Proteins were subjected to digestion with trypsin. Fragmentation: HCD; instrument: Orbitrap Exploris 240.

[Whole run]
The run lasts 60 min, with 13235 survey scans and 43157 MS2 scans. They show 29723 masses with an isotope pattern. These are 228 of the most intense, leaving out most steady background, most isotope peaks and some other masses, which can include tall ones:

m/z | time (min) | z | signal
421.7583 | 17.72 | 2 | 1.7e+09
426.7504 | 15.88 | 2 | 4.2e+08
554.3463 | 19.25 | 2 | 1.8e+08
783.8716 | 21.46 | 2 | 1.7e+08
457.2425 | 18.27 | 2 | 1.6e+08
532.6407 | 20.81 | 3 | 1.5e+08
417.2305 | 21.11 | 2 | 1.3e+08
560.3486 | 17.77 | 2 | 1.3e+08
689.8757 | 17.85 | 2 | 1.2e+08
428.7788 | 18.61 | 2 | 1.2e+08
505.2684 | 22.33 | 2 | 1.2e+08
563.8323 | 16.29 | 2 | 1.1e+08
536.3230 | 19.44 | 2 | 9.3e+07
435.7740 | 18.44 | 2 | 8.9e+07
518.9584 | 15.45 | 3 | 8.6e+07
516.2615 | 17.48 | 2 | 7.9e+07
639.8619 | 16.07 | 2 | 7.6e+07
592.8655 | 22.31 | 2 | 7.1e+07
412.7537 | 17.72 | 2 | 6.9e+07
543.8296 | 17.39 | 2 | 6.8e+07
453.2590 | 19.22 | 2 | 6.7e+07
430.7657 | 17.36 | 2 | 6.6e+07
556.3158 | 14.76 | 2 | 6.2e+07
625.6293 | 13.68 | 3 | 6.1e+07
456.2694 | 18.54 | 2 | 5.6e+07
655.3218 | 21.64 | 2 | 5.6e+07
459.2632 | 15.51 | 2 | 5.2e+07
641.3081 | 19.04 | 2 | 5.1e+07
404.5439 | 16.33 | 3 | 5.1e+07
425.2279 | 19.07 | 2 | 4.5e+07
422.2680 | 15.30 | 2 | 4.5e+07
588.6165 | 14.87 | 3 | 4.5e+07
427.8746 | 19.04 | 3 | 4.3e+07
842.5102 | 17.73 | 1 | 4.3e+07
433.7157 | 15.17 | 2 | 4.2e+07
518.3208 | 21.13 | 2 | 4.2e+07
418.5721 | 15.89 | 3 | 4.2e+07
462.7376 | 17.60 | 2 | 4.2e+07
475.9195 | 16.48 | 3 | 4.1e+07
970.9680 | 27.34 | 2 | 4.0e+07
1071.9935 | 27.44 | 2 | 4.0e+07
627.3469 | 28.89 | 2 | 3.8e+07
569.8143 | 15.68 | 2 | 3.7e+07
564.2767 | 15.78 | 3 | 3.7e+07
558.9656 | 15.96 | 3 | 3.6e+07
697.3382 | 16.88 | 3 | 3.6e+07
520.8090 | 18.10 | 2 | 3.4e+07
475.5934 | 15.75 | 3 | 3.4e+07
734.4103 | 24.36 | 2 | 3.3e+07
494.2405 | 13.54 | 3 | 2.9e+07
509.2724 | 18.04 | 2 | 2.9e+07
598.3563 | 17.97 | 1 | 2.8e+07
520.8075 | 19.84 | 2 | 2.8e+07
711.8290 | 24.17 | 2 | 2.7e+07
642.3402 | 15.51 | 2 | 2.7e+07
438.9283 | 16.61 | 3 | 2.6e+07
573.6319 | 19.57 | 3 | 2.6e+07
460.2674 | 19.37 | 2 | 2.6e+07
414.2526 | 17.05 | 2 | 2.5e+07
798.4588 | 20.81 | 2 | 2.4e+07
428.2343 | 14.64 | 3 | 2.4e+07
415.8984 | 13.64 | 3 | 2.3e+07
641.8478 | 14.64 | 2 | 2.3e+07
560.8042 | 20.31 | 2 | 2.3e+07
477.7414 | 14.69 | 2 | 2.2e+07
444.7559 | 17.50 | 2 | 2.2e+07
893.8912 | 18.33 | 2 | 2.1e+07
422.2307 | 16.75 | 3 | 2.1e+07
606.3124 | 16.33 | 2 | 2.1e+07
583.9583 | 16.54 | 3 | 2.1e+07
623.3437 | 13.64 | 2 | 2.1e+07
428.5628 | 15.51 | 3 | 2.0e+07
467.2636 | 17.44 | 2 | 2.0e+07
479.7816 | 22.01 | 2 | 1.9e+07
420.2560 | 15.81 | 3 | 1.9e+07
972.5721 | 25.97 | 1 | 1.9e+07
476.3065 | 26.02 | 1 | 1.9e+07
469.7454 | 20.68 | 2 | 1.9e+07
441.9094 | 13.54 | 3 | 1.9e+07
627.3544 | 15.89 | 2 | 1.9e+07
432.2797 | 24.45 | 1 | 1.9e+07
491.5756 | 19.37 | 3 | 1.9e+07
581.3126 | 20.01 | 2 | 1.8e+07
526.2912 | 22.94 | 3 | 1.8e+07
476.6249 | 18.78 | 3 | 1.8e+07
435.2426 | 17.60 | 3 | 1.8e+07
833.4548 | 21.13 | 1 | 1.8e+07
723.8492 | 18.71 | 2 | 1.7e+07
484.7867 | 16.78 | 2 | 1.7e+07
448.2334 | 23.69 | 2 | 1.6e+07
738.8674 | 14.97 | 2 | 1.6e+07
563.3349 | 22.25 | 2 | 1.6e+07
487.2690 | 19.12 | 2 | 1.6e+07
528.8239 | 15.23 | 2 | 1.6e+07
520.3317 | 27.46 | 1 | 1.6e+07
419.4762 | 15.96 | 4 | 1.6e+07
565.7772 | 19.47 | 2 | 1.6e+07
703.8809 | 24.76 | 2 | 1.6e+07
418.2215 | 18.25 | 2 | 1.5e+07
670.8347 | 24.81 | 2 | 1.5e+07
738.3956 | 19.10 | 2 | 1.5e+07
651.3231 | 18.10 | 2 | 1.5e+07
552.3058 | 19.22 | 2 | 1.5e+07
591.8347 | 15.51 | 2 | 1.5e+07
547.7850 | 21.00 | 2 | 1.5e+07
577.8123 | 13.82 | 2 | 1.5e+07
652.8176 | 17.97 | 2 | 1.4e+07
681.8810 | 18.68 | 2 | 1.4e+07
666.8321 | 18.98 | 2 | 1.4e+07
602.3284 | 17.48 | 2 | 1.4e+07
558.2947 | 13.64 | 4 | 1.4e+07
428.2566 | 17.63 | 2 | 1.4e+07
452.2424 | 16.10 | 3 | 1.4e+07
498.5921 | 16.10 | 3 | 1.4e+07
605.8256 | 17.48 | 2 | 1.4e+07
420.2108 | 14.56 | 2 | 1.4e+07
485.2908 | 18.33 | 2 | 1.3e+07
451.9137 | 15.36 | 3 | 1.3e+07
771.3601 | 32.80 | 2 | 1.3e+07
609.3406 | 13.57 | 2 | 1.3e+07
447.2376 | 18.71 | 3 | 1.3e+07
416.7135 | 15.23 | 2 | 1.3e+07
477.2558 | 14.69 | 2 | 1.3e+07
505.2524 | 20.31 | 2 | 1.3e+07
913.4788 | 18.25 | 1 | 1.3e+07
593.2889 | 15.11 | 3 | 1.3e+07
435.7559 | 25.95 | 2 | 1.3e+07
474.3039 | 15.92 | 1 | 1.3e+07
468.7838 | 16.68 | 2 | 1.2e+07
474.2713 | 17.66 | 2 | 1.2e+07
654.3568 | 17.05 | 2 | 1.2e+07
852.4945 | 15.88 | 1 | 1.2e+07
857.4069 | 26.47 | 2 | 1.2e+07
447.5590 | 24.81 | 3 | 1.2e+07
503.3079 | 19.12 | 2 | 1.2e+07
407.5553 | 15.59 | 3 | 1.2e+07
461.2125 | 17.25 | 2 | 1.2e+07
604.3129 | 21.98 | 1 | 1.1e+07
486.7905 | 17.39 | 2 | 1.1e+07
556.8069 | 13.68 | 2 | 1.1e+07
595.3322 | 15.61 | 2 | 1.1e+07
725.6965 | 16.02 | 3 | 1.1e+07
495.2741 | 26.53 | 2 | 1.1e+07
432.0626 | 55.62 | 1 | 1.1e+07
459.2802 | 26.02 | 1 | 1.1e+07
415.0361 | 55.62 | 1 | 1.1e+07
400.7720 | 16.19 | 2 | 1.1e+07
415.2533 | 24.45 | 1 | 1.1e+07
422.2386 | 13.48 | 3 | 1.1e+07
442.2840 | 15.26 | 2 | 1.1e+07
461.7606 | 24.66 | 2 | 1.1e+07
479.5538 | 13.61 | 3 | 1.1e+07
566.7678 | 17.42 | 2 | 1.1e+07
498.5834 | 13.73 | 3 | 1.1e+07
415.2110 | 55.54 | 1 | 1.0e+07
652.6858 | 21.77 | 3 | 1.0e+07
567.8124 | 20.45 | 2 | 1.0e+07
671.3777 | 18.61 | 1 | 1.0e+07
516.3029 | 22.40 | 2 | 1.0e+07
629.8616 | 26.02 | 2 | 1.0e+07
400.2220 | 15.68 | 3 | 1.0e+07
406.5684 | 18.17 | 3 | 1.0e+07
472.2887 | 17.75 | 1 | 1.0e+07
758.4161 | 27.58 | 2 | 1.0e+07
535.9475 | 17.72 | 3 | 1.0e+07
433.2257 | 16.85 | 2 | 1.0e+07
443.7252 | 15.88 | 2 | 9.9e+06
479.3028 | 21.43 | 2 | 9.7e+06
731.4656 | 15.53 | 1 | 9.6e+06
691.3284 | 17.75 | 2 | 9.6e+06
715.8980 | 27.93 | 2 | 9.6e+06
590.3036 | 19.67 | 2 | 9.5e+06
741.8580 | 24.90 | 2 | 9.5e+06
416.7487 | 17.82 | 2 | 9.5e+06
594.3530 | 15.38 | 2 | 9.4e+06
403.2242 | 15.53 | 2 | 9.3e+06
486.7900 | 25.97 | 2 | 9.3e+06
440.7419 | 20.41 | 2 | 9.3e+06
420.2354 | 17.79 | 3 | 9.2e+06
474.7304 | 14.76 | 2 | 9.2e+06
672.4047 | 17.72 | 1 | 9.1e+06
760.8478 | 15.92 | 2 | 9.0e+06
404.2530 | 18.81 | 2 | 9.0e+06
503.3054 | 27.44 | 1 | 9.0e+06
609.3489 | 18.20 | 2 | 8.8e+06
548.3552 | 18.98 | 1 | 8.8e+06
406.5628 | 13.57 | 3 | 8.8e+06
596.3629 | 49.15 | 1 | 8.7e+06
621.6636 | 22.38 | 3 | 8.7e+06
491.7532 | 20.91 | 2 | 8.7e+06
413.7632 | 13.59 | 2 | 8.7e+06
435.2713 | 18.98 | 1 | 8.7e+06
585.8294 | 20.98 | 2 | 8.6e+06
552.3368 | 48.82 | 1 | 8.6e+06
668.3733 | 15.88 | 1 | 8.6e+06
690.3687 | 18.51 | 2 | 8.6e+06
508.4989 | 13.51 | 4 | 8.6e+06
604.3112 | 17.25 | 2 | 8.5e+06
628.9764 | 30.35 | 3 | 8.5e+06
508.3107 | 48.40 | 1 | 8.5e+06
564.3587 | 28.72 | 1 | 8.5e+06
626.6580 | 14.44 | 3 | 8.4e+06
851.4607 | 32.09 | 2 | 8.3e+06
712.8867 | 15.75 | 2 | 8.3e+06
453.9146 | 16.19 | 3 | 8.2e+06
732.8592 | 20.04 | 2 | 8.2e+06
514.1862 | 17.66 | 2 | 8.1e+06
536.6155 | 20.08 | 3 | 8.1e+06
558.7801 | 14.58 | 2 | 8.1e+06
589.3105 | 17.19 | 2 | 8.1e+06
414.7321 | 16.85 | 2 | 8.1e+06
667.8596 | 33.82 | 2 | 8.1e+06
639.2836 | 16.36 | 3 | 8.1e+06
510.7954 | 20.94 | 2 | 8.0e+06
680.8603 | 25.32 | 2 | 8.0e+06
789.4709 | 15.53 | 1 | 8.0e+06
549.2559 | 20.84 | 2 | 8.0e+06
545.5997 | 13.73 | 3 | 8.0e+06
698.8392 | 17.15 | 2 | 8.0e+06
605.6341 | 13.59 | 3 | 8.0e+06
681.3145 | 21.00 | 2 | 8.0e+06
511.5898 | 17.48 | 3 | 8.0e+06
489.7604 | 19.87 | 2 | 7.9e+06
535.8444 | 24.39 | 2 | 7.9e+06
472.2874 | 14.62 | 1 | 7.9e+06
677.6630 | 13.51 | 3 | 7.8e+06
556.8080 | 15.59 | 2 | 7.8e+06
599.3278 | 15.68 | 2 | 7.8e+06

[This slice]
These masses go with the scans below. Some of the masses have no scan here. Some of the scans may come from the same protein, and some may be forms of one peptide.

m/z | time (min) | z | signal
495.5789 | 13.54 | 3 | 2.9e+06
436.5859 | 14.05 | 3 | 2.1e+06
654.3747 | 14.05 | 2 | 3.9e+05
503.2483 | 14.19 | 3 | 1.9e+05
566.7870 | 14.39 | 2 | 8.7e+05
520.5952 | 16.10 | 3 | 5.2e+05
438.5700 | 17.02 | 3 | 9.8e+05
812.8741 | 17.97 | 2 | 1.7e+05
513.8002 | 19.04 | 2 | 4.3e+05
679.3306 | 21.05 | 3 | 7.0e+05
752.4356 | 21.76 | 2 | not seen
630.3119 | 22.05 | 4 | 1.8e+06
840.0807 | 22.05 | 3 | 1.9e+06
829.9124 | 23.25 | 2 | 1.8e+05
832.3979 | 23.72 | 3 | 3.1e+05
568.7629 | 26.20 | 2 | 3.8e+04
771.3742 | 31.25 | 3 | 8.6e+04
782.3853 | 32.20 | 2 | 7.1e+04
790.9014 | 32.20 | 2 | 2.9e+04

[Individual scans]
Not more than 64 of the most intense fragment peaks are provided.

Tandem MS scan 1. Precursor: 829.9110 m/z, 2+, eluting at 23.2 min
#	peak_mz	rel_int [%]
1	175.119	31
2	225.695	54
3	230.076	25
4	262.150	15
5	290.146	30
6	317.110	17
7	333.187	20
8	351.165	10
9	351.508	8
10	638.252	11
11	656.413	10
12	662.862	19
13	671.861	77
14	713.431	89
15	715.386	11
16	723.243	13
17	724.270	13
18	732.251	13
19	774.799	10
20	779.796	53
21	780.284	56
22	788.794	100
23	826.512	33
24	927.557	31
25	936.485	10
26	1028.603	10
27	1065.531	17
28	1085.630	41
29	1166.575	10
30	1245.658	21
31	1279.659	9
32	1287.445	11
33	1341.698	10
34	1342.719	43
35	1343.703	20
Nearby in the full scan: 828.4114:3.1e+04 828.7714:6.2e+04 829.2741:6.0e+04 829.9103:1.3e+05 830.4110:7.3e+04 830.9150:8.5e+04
Annotation: y1 +R at 175.12, y2 +S at 262.15, y3 +A at 333.19, y6 +PIL at 656.41, y7 +G at 713.43, y8 +I at 826.51, y9 +T at 927.56, y12 +C[Propionamide]GS at 1245.66, y13 +P at 1342.72, y13 2+ at 671.86, y14 2+ +S at 715.39, b2 +ND at 230.08, b3 +S at 317.11, b7 at 732.25, y13-H2O 2+ at 662.86
Match: NDSPC[Propionamide]GSTIGPILASR
Match probability: 99%

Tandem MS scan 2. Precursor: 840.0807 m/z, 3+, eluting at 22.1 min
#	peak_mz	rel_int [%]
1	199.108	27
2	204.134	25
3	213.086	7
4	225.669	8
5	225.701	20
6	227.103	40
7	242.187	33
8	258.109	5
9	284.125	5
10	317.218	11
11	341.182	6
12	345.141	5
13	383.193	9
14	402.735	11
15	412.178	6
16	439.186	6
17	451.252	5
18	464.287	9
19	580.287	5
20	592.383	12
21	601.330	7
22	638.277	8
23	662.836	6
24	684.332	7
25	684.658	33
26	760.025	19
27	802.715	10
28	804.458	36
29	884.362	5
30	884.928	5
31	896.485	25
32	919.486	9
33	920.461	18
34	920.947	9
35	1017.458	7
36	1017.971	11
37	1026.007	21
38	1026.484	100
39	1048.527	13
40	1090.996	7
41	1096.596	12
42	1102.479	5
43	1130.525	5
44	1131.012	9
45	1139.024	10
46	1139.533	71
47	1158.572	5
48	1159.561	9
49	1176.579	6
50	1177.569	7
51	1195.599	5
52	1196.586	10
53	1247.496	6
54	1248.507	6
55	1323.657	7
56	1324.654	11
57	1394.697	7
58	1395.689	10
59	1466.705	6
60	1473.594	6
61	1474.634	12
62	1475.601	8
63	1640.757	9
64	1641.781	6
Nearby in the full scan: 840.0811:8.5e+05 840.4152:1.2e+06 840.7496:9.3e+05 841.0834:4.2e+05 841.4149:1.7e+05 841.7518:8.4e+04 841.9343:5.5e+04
Annotation: y2 +GK at 204.13, y3 +L at 317.22, y4 +F at 464.29, y5 +K at 592.38, y7 +PD at 804.46, y7 2+ at 402.74, y8 +D at 919.49, y9 +E at 1048.53, y10 +Q at 1176.58, y11 +F at 1323.66, y12 +A at 1394.70, y20 2+ at 1139.02, b2 +LK at 242.19, y10-H2O at 1158.57, y10-NH3 at 1159.56, y10-NH3 2+ at 580.29, y18-NH3 2+ at 1017.46, y20-NH3 2+ at 1130.53, b4-NH3 at 451.25, b11-H2O at 1177.57, internal PDA at 284.13, internal PDK at 341.18, internal PEPD at 439.19, internal PDKFL at 601.33, internal PEPDAQ at 638.28, y11 isotope at 1324.65, y12 isotope at 1395.69
Match: LKPEPDAQC[Propionamide]AAFQEDPDKFLGK
Match probability: 99%

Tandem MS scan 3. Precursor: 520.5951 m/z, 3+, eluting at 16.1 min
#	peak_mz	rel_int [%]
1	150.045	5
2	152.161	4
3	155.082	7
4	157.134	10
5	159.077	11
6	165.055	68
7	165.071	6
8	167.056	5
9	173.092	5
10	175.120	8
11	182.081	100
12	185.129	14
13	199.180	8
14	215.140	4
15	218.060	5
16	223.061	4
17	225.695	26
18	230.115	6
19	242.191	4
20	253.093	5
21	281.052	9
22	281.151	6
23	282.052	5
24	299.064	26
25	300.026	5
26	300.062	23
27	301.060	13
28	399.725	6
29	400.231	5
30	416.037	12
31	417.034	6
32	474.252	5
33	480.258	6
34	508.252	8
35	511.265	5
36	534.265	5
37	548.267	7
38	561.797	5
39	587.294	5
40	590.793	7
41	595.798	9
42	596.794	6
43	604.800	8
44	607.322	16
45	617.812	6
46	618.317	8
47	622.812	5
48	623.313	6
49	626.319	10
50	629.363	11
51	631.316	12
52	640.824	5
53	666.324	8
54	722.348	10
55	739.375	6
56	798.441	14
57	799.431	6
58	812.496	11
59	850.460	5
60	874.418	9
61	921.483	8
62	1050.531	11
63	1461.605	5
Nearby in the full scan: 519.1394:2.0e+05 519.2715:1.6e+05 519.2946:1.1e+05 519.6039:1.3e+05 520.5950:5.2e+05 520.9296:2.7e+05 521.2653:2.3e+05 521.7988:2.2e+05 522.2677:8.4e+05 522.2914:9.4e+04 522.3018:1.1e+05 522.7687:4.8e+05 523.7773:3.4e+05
Annotation: y1 +Y at 182.08, y2 +V at 281.15, b2 +IA at 185.13, b5 +DAH at 508.25, b6 +V at 607.32, b7 +D at 722.35, b9 +KA at 921.48, b10 +E at 1050.53, b12 2+ +SA at 604.80, b12-H2O 2+ at 595.80, b13-H2O 2+ at 631.32, a2 at 157.13, a5 at 480.26, internal SAA at 230.12
Match: IADAHVDKAESAAVY
Match probability: 99%

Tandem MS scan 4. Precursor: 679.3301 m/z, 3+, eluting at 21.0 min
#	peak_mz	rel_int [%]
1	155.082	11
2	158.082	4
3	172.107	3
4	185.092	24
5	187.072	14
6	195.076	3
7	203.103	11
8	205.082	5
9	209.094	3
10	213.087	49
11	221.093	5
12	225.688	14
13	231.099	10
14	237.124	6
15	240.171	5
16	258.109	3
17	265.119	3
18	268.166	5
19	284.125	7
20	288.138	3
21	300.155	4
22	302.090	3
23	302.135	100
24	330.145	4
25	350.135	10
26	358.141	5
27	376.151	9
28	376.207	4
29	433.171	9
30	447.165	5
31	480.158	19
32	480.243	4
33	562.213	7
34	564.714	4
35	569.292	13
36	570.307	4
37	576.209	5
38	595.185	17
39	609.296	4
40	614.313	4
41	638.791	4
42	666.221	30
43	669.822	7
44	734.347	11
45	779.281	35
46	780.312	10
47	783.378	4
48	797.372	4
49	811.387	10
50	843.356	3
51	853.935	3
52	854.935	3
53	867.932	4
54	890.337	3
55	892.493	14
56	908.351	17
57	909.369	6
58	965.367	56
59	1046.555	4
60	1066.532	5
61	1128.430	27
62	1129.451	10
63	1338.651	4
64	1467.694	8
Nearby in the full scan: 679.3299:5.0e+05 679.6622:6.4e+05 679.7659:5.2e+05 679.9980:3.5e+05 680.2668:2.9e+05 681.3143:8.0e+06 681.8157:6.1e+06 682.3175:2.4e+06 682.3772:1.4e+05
Annotation: y2 +DA at 205.08, y3 +P at 302.14, y6 +PGL at 569.29, b5 at 609.30, b8 +AVI at 892.49, b9 +C[Propionamide] at 1066.53, b12 +SGQ at 1338.65, b12 2+ at 669.82, b13 +E at 1467.69, b13 2+ at 734.35, b15 2+ +PG at 811.39, b16 2+ +L at 867.93, y2-H2O at 187.07, y3-H2O at 284.13, internal PGL at 268.17, internal C[Propionamide]SGQ at 447.17, internal PGLPD at 480.24
Match: HKEDVAVIC[Propionamide]SGQEPGLPDA
Match probability: 90%

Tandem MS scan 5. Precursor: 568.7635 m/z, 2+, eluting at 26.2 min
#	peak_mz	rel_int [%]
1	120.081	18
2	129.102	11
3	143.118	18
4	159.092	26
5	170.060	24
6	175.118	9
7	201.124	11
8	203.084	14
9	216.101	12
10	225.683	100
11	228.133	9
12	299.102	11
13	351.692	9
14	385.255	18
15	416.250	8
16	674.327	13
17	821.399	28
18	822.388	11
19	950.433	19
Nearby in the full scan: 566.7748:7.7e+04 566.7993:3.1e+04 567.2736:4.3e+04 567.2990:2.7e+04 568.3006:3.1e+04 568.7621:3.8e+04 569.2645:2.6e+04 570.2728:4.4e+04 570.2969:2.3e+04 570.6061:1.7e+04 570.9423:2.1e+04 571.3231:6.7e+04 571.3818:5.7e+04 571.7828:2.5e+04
Annotation: y1 +R at 175.12, y3 +IP at 385.26, y5 +C[Propionamide]D at 674.33, y6 +F at 821.40, y7 +E at 950.43, F immonium at 120.08, W immonium at 159.09
Match: WEFC[Propionamide]DIPR
Match probability: 99%

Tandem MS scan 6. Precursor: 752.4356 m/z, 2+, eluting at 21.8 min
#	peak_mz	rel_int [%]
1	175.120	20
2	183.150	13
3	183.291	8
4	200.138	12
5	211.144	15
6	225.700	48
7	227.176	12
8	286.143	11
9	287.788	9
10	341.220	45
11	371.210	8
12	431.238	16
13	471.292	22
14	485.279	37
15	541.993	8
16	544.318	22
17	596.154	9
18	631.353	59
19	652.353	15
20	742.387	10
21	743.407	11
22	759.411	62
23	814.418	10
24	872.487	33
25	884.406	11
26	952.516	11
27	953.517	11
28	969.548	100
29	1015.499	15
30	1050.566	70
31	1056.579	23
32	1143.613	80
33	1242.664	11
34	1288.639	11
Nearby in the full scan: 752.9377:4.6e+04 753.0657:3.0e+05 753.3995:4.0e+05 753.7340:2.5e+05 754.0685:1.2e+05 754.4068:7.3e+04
Annotation: y1 +R at 175.12, y6 at 652.35, y9 +STL at 953.52, y10 +P at 1050.57, b2 +IL at 227.18, b3 +N at 341.22
Match: ILNLPSTLPAHTAR
Match probability: 90%
Apparently also in the isolation window: LKETIDNNSVSSPLQSLQQR (3+, m/z 753.07): y3 at 431.24, y4 at 544.32, y5 at 631.35, y6 at 759.41, y8 at 969.55, y9 at 1056.58, y10 at 1143.61, b12 at 1288.64

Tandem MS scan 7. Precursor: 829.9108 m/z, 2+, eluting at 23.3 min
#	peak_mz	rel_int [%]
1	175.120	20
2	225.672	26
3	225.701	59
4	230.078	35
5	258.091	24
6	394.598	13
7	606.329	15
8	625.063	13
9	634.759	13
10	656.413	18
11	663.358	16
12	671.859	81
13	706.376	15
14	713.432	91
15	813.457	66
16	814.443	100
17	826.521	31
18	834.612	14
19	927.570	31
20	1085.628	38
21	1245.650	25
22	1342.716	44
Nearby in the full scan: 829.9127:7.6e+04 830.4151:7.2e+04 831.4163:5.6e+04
The same precursor as scan 1 and at about the same time. Shared peaks include scan 1's y1, y6, y7, y8, y9, y12, y13 and y13 2+.
Annotation: y1 +R at 175.12, y6 at 656.41, y7 +G at 713.43, y8 +I at 826.52, y9 +T at 927.57, y12 +C[Propionamide]GS at 1245.65, y13 +P at 1342.72, y13 2+ at 671.86, b2 +ND at 230.08, y13-NH3 2+ at 663.36, y14-H2O 2+ at 706.38
Match: NDSPC[Propionamide]GSTIGPILASR
Match probability: 99%

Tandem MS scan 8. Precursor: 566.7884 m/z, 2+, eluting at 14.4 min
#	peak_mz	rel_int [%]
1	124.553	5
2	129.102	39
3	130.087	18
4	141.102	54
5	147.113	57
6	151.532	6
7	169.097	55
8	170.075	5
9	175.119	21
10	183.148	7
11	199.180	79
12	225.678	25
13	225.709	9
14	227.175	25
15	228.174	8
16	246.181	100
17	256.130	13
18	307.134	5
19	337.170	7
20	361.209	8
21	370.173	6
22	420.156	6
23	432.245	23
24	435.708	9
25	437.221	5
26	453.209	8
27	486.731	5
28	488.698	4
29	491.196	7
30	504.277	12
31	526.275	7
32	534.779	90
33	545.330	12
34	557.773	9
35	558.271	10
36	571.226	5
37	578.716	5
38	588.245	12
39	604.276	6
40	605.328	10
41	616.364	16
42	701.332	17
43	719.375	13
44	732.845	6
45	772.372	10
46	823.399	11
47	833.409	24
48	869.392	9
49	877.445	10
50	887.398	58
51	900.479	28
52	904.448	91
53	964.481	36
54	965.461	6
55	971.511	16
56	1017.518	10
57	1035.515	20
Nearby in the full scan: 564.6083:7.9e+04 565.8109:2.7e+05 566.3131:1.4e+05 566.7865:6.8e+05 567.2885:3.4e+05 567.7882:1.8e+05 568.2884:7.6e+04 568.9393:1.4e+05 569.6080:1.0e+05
Annotation: y1 +K at 147.11, y2 +V at 246.18, y3 +D at 361.21, y4 +A at 432.25, y5 +I at 545.33, y6 +A at 616.36, y8 +NM[Oxidation] at 877.45, y9 +S at 964.48, y10 +A at 1035.52, b2 +PA at 169.10, b3 +S at 256.13, b4 +N at 370.17, b6 +M[Oxidation]A at 588.25, b7 +I at 701.33, b8 +A at 772.37, b9 +D at 887.40, y1-H2O at 129.10, y1-NH3 at 130.09, y9-CH4SO at 900.48, y10-CH4SO at 971.51, y10-H2O at 1017.52, b5-CH4SO at 453.21, b6-NH3 at 571.23, b9-CH4SO at 823.40, b9-H2O at 869.39, a2 at 141.10, prec-H2O 2+ at 557.77, prec-NH3 2+ at 558.27, internal ASNM[Oxidation] at 420.16
Match: PASNM[Oxidation]AIADVK
Match probability: 99%

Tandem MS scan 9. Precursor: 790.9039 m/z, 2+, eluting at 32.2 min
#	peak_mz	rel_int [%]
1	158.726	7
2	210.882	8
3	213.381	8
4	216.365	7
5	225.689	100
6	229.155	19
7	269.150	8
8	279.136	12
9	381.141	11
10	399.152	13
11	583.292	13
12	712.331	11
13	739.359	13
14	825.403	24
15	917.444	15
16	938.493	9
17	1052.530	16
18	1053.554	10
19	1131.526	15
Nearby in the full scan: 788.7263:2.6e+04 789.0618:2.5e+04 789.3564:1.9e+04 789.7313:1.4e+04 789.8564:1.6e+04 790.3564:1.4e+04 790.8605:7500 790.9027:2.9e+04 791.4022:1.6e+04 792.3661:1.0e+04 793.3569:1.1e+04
Annotation: y5 at 583.29, y6 +E at 712.33, y7 +L at 825.40, y8 +L at 938.49, y9 +N at 1052.53, b4-NH3 at 399.15, b7-NH3 at 739.36
Match: QGETLNLLETGYSR
Match probability: 90%

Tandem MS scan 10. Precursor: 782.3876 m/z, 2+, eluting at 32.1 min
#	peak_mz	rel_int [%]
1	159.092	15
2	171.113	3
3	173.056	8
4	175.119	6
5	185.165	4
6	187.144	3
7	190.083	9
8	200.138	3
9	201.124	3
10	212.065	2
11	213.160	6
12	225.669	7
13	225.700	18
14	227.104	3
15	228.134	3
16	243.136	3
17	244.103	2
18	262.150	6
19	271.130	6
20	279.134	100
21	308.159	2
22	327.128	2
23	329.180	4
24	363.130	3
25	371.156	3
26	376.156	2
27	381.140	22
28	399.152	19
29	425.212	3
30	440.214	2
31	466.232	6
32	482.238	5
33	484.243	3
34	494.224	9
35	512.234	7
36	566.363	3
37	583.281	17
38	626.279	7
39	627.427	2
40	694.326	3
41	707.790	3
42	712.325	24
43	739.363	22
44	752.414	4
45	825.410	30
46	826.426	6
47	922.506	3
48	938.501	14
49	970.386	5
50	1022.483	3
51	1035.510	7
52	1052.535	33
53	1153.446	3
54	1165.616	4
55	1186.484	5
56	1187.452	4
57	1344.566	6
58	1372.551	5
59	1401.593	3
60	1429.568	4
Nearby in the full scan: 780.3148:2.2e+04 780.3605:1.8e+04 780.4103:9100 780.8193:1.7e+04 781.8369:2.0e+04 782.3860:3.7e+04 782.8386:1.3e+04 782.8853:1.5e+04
Against scan 9, this peptide measures about 17.03 Da lighter. Shared peaks include that scan's y5, y6, y7, y8 and y9.
Annotation: y1 +R at 175.12, y2 +S at 262.15, y3 +Y at 425.21, y4 +G at 482.24, y5 +T at 583.28, y6 +E at 712.33, y7 +L at 825.41, y8 +L at 938.50, y9 +N at 1052.54, y10 +L at 1165.62, b4 at 399.15, b5 +L at 512.23, b6 +N at 626.28, b7 +L at 739.36, y6-H2O at 694.33, y9-NH3 at 1035.51, b4-H2O at 381.14, b5-H2O at 494.22, a4 at 371.16, a5 at 484.24, internal LN-CO at 200.14, internal LN at 228.13, internal LE at 243.14, internal TLN at 329.18
Match: [Gln->pyro-Glu]-QGETLNLLETGYSR
Match probability: 99%

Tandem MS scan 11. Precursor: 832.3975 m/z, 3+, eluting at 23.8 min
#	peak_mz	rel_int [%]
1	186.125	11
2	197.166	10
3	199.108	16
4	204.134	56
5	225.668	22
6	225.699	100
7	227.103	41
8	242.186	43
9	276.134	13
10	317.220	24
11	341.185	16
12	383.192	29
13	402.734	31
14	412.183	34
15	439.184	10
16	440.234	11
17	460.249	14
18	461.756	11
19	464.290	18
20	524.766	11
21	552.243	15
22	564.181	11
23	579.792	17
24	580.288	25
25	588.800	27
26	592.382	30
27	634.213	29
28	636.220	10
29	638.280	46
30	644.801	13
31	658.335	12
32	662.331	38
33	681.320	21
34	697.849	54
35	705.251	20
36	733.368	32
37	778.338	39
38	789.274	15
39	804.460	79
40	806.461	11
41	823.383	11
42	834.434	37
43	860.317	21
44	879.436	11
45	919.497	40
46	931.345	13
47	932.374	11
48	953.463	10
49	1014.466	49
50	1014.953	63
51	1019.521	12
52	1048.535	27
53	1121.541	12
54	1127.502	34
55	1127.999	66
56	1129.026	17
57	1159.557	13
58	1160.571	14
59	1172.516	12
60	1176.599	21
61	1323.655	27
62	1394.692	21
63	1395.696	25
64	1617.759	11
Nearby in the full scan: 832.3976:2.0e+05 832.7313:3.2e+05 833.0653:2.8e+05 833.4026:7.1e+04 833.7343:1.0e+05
Relative to scan 2, this peptide measures about 23.05 Da lighter. The peaks in common include scan 2's y5, y7, y7 2+, y8, y9, y10, y11 and y12. Shifted by that mass, divided by the ion's charge: scan 2's y20 2+ to 1127.50.
Annotation: y2 +GK at 204.13, y3 +L at 317.22, y4 +F at 464.29, y5 +K at 592.38, y7 +PD at 804.46, y7 2+ at 402.73, y8 +D at 919.50, y8 2+ at 460.25, y9 +E at 1048.54, y9 2+ at 524.77, y10 +Q at 1176.60, y10 2+ at 588.80, y11 +F at 1323.66, y11 2+ at 662.33, y12 +A at 1394.69, y12 2+ at 697.85, y13 2+ +A at 733.37, y18 2+ at 1014.47, y20 2+ +PE at 1127.50, b2 +LK at 242.19, b8 2+ at 440.23, b11 +C[Trioxidation]AA at 1172.52, y2-H2O at 186.13, y10-NH3 at 1159.56, y10-H2O 2+ at 579.79, y10-NH3 2+ at 580.29, internal PE-CO at 199.11, internal PE at 227.10, internal FQ at 276.13, internal PDAQ at 412.18, internal PEPD at 439.18, internal PDAQC[Trioxidation]A at 634.21, internal PEPDAQ at 638.28, y20 2+ isotope at 1128.00, y10-NH3 isotope at 1160.57, y12 isotope at 1395.70
Match: LKPEPDAQC[Trioxidation]AAFQEDPDKFLGK
Match probability: 85%

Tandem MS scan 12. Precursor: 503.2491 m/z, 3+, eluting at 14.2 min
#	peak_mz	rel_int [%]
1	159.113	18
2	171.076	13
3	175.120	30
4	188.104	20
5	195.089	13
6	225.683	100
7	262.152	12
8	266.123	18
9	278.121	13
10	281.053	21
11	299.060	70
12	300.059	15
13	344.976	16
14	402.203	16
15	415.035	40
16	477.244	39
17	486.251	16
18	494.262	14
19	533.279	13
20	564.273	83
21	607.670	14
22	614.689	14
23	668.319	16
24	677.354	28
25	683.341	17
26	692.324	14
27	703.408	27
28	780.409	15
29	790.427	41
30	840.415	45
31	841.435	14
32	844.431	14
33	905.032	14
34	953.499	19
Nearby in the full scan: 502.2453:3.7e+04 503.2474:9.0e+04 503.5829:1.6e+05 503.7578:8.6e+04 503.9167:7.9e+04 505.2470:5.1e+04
Annotation: y1 +R at 175.12, y2 +S at 262.15, y5 +GSA at 477.24, y6 +S at 564.27, y7 +I at 677.35, y8 +Y at 840.42, y9 +I at 953.50, y13 2+ at 683.34, b6 2+ at 278.12, b7 +I at 668.32, y4-H2O at 402.20, internal AGH at 266.12
Match: AAM[Oxidation]AGHIYISGSASR
Match probability: 90%
Alternatives: AAMAGH[Oxidation]IYISGSASR (10%)
The site of the modification is ambiguous.

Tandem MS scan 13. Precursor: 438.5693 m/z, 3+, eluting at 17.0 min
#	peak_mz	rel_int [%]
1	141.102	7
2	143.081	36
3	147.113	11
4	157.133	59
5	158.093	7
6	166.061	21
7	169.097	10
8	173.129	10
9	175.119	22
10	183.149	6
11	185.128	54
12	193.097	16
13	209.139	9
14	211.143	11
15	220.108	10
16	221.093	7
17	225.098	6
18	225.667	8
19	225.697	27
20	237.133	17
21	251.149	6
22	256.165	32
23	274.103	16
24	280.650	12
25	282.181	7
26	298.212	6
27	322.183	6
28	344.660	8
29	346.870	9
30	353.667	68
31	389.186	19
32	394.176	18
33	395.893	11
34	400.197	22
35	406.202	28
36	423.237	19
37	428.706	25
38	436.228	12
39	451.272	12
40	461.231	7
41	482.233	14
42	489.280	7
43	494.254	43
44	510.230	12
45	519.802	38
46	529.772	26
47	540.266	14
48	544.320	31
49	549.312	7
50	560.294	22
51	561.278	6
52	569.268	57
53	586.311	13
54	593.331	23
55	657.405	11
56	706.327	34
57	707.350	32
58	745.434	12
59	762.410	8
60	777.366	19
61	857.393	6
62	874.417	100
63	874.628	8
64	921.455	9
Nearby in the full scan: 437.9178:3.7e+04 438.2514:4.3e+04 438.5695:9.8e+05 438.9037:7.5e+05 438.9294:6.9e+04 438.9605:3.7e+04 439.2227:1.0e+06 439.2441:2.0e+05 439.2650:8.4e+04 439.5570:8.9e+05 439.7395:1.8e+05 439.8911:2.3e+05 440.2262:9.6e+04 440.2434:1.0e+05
Annotation: y1 +R at 175.12, y4 +YSG at 482.23, y5 +S at 569.27, y6 +H at 706.33, y6 2+ at 353.67, y7 +A at 777.37, y7 2+ at 389.19, y8 +P at 874.42, y9 2+ +L at 494.25, y10 2+ +A at 529.77, y11 2+ +L at 586.31, b2 +AA at 143.08, b3 +L at 256.17, b8 at 745.43, y1-NH3 at 158.09, y6-H2O 2+ at 344.66, y8-NH3 at 857.39, y8-H2O 2+ at 428.71, internal PA-CO at 141.10, internal AL-CO at 157.13, internal PA at 169.10, internal LP-CO at 183.15, internal AL at 185.13, internal LP at 211.14, internal HS at 225.10, internal ALP at 282.18, internal LAL at 298.21
Match: AALALPAHSYSGR
Match probability: 99%

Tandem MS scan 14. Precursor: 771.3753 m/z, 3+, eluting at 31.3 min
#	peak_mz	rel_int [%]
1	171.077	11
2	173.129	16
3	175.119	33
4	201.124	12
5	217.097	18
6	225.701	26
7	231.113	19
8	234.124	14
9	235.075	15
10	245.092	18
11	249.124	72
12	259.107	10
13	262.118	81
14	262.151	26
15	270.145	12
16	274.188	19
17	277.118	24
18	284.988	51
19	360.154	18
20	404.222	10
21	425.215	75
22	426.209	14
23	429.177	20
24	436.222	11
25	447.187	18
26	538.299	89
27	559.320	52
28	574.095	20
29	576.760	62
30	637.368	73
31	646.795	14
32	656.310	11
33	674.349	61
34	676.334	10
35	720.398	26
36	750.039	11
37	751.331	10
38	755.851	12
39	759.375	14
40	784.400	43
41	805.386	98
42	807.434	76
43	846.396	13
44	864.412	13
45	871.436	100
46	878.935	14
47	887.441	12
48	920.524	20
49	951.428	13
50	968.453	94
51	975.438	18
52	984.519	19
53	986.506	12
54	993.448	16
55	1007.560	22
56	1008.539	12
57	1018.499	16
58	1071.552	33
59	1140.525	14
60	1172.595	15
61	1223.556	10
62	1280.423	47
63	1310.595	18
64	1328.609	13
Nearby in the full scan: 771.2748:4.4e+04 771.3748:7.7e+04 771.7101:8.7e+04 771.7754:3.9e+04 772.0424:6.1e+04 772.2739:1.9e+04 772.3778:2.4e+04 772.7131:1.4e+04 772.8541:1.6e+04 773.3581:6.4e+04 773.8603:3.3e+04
Annotation: y1 +R at 175.12, y2 +S at 262.15, y3 +Y at 425.22, y4 +L at 538.30, y5 +V at 637.37, y6 +M[Oxidation] at 784.40, y7 +S at 871.44, y7 2+ at 436.22, y8 +L at 984.52, y9 +S at 1071.55, y10 +T at 1172.60, y18 2+ at 1018.50, b2 +EF at 277.12, b9 at 993.45, b10 +F at 1140.53, b12 +TS at 1328.61, y7-CH4SO at 807.43, y7-CH4SO 2+ at 404.22, y8-CH4SO at 920.52, y18-CH4SO 2+ at 986.51, b2-H2O at 259.11, b3-H2O at 360.15, b4-H2O at 447.19, b9-H2O at 975.44, b11-H2O at 1223.56, b12-H2O at 1310.60, b14-H2O 2+ at 755.85, a2 at 249.12, prec-CH4SO 3+ at 750.04, internal SL-CO at 173.13, internal SL at 201.12, internal SM[Oxidation] at 235.08
Match: EFTSLGKDDFTSLSM[Oxidation]VLYSR
Match probability: 99%

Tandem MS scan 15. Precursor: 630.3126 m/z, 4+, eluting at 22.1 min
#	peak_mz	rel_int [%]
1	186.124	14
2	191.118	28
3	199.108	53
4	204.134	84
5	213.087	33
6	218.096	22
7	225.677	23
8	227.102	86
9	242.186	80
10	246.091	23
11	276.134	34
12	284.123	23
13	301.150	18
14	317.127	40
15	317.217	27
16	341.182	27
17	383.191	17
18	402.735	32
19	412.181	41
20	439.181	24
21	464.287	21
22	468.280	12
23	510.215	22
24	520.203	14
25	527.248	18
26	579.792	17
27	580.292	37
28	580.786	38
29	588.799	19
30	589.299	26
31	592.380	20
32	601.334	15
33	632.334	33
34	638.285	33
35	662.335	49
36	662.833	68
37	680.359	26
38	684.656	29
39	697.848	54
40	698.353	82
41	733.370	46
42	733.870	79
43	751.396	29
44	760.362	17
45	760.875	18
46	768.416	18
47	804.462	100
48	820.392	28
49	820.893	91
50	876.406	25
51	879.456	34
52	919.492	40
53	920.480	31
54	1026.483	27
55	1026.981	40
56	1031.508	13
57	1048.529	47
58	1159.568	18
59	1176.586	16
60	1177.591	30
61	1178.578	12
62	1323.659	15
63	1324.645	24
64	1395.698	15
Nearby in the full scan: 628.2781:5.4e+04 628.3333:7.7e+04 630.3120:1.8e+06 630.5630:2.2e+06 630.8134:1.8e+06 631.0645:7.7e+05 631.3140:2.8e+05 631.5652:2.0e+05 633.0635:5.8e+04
The same neutral mass as scan 2, in a different charge state and at about the same time. Recurring here: that scan's y4, y5, y7, y7 2+, y8, y9, y10 and y11.
Annotation: y2 +GK at 204.13, y3 +L at 317.22, y4 +F at 464.29, y5 +K at 592.38, y7 +PD at 804.46, y7 2+ at 402.74, y8 +D at 919.49, y9 +E at 1048.53, y10 +Q at 1176.59, y10 2+ at 588.80, y11 +F at 1323.66, y11 2+ at 662.34, y12 2+ +A at 697.85, y13 2+ +A at 733.37, y14 2+ +C[Propionamide] at 820.39, b2 +LK at 242.19, b4 +PE at 468.28, b6 +PD at 680.36, b7 +A at 751.40, b8 +Q at 879.46, b9 2+ +C[Propionamide] at 527.25, y2-H2O at 186.12, y9-NH3 at 1031.51, y10-NH3 at 1159.57, y10-H2O 2+ at 579.79, y10-NH3 2+ at 580.29, b12-H2O at 1324.65, internal PE-CO at 199.11, internal PD at 213.09, internal C[Propionamide]A-CO at 218.10, internal PE at 227.10, internal C[Propionamide]A at 246.09, internal FQ at 276.13, internal PDA at 284.12, internal C[Propionamide]AA at 317.13, internal PDK at 341.18, internal PDAQ at 412.18, internal PEPD at 439.18, internal PEPDA at 510.22, internal FQED at 520.20, internal PDKFL at 601.33, y10 2+ isotope at 589.30, y11 2+ isotope at 662.83, y12 2+ isotope at 698.35, y13 2+ isotope at 733.87
Match: LKPEPDAQC[Propionamide]AAFQEDPDKFLGK
Match probability: 99%

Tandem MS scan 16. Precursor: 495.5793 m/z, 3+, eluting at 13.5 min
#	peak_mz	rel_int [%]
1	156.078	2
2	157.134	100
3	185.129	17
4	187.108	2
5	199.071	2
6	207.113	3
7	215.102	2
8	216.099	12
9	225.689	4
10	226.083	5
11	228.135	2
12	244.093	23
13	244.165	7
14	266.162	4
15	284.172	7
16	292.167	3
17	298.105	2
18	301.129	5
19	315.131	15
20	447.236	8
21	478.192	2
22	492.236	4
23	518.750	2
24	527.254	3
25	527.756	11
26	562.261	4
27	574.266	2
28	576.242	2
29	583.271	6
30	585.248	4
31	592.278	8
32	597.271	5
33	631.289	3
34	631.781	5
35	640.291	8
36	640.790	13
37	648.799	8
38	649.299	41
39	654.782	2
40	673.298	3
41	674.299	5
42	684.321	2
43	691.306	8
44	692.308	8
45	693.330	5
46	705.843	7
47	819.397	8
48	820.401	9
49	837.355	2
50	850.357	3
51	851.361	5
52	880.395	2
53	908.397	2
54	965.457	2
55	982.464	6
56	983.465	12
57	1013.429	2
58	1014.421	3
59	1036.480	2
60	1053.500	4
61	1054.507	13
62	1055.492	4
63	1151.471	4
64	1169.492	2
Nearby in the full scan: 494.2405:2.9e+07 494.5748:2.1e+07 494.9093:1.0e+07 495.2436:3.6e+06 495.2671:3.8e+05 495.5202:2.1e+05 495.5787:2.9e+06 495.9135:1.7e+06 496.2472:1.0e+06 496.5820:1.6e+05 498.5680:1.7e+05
Annotation: y2 +PK at 244.17, y3 2+ +E at 187.11, y13 2+ at 693.33, b2 +VD at 215.10, y13-H2O 2+ at 684.32, b6-H2O at 583.27
Match: VDGVETHTATTEPK
Match probability: 30%

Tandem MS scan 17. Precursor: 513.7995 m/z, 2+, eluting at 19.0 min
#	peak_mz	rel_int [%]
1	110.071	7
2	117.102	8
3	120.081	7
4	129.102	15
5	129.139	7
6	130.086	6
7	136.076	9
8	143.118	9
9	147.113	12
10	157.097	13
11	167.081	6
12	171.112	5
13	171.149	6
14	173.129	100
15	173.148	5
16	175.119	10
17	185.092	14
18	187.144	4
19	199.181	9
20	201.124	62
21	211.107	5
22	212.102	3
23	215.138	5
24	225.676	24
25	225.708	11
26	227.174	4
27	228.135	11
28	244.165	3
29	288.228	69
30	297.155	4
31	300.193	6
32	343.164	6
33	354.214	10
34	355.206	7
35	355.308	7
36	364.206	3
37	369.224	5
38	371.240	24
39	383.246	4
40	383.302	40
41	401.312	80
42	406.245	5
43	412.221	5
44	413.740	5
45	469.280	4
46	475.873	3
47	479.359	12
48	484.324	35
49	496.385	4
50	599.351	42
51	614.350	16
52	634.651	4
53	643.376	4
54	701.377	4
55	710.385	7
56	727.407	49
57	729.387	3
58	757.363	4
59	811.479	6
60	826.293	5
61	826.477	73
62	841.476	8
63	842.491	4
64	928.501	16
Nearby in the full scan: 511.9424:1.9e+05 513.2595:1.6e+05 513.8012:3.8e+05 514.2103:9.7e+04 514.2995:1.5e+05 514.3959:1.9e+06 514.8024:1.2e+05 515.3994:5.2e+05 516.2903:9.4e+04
Annotation: y1 +R at 175.12, y3 +PV at 371.24, y4 +I at 484.32, y5 +D at 599.35, y6 +Q at 727.41, y6 2+ at 364.21, y7 +V at 826.48, y7 2+ at 413.74, b2 +TV at 201.12, b3 +V at 300.19, y3-NH3 at 354.21, y6-NH3 at 710.39, y6-H2O 2+ at 355.21, a2 at 173.13, internal VQ at 228.14, internal VQD at 343.16
Match: TVVQDIPVR
Match probability: 99%

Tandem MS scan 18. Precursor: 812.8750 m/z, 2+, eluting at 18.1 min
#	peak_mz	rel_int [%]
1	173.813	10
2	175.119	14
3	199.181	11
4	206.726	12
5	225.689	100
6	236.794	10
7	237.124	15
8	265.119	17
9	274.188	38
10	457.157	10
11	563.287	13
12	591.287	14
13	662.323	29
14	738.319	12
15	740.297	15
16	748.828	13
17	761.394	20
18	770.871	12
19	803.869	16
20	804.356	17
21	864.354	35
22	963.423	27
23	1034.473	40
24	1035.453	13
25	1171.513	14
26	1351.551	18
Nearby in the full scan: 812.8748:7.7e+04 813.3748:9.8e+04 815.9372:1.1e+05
Annotation: y1 +R at 175.12, y2 +V at 274.19, y7 at 864.35, y8 +V at 963.42, y9 +A at 1034.47, y10 +H at 1171.51, b5 at 591.29, b6 +A at 662.32, b7 +V at 761.39, b12 at 1351.55, prec-H2O 2+ at 803.87, prec-NH3 2+ at 804.36
Match: [Gln->pyro-Glu]-QLTQHAVEGDC[Propionamide]DVR
Match probability: 90%

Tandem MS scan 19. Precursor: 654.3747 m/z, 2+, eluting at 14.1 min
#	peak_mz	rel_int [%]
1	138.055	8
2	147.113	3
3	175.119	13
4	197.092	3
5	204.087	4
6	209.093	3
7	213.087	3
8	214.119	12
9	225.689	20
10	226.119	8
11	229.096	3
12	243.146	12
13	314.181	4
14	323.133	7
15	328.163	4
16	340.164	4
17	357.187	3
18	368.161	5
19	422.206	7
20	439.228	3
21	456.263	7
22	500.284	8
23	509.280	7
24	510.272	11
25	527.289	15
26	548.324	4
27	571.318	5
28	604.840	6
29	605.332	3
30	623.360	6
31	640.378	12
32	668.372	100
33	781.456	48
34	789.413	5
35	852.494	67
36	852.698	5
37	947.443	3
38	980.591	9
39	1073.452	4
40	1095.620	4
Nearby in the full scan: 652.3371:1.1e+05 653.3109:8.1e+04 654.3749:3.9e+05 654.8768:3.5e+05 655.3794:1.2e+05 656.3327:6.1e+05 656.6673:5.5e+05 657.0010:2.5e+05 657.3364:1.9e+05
Annotation: y1 +R at 175.12, y4 +PVE at 500.28, y5 +A at 571.32, y6 +P at 668.37, y7 +L at 781.46, y8 +A at 852.49, y9 +K at 980.59, y11 2+ +NN at 604.84, b2 +VN at 214.12, b3 +N at 328.16, b4 +K at 456.26, b5 +A at 527.29, b6 +L at 640.38, b2-NH3 at 197.09, b4-NH3 at 439.23, b5-H2O at 509.28, b5-NH3 at 510.27, b6-NH3 at 623.36, internal NK at 243.15, internal NKA at 314.18, internal NNK at 357.19
Match: VNNKALPAPVER
Match probability: 99%

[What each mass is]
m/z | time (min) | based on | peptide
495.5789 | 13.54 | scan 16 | VDGVETHTATTEPK (only a guess)
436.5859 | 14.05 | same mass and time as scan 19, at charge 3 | VNNKALPAPVER
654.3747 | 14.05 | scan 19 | VNNKALPAPVER
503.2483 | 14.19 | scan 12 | AAM[Oxidation]AGHIYISGSASR (site uncertain)
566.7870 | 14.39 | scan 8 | PASNM[Oxidation]AIADVK
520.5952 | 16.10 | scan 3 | IADAHVDKAESAAVY
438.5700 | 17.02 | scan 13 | AALALPAHSYSGR
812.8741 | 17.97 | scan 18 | [Gln->pyro-Glu]-QLTQHAVEGDC[Propionamide]DVR
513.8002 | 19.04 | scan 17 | TVVQDIPVR
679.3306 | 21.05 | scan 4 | HKEDVAVIC[Propionamide]SGQEPGLPDA
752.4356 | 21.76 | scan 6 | ILNLPSTLPAHTAR
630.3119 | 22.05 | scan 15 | LKPEPDAQC[Propionamide]AAFQEDPDKFLGK
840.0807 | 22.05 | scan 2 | LKPEPDAQC[Propionamide]AAFQEDPDKFLGK
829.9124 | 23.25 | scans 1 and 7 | NDSPC[Propionamide]GSTIGPILASR
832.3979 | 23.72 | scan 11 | LKPEPDAQC[Trioxidation]AAFQEDPDKFLGK
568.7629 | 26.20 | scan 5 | WEFC[Propionamide]DIPR
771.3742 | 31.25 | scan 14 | EFTSLGKDDFTSLSM[Oxidation]VLYSR
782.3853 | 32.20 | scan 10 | [Gln->pyro-Glu]-QGETLNLLETGYSR
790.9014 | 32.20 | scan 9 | QGETLNLLETGYSR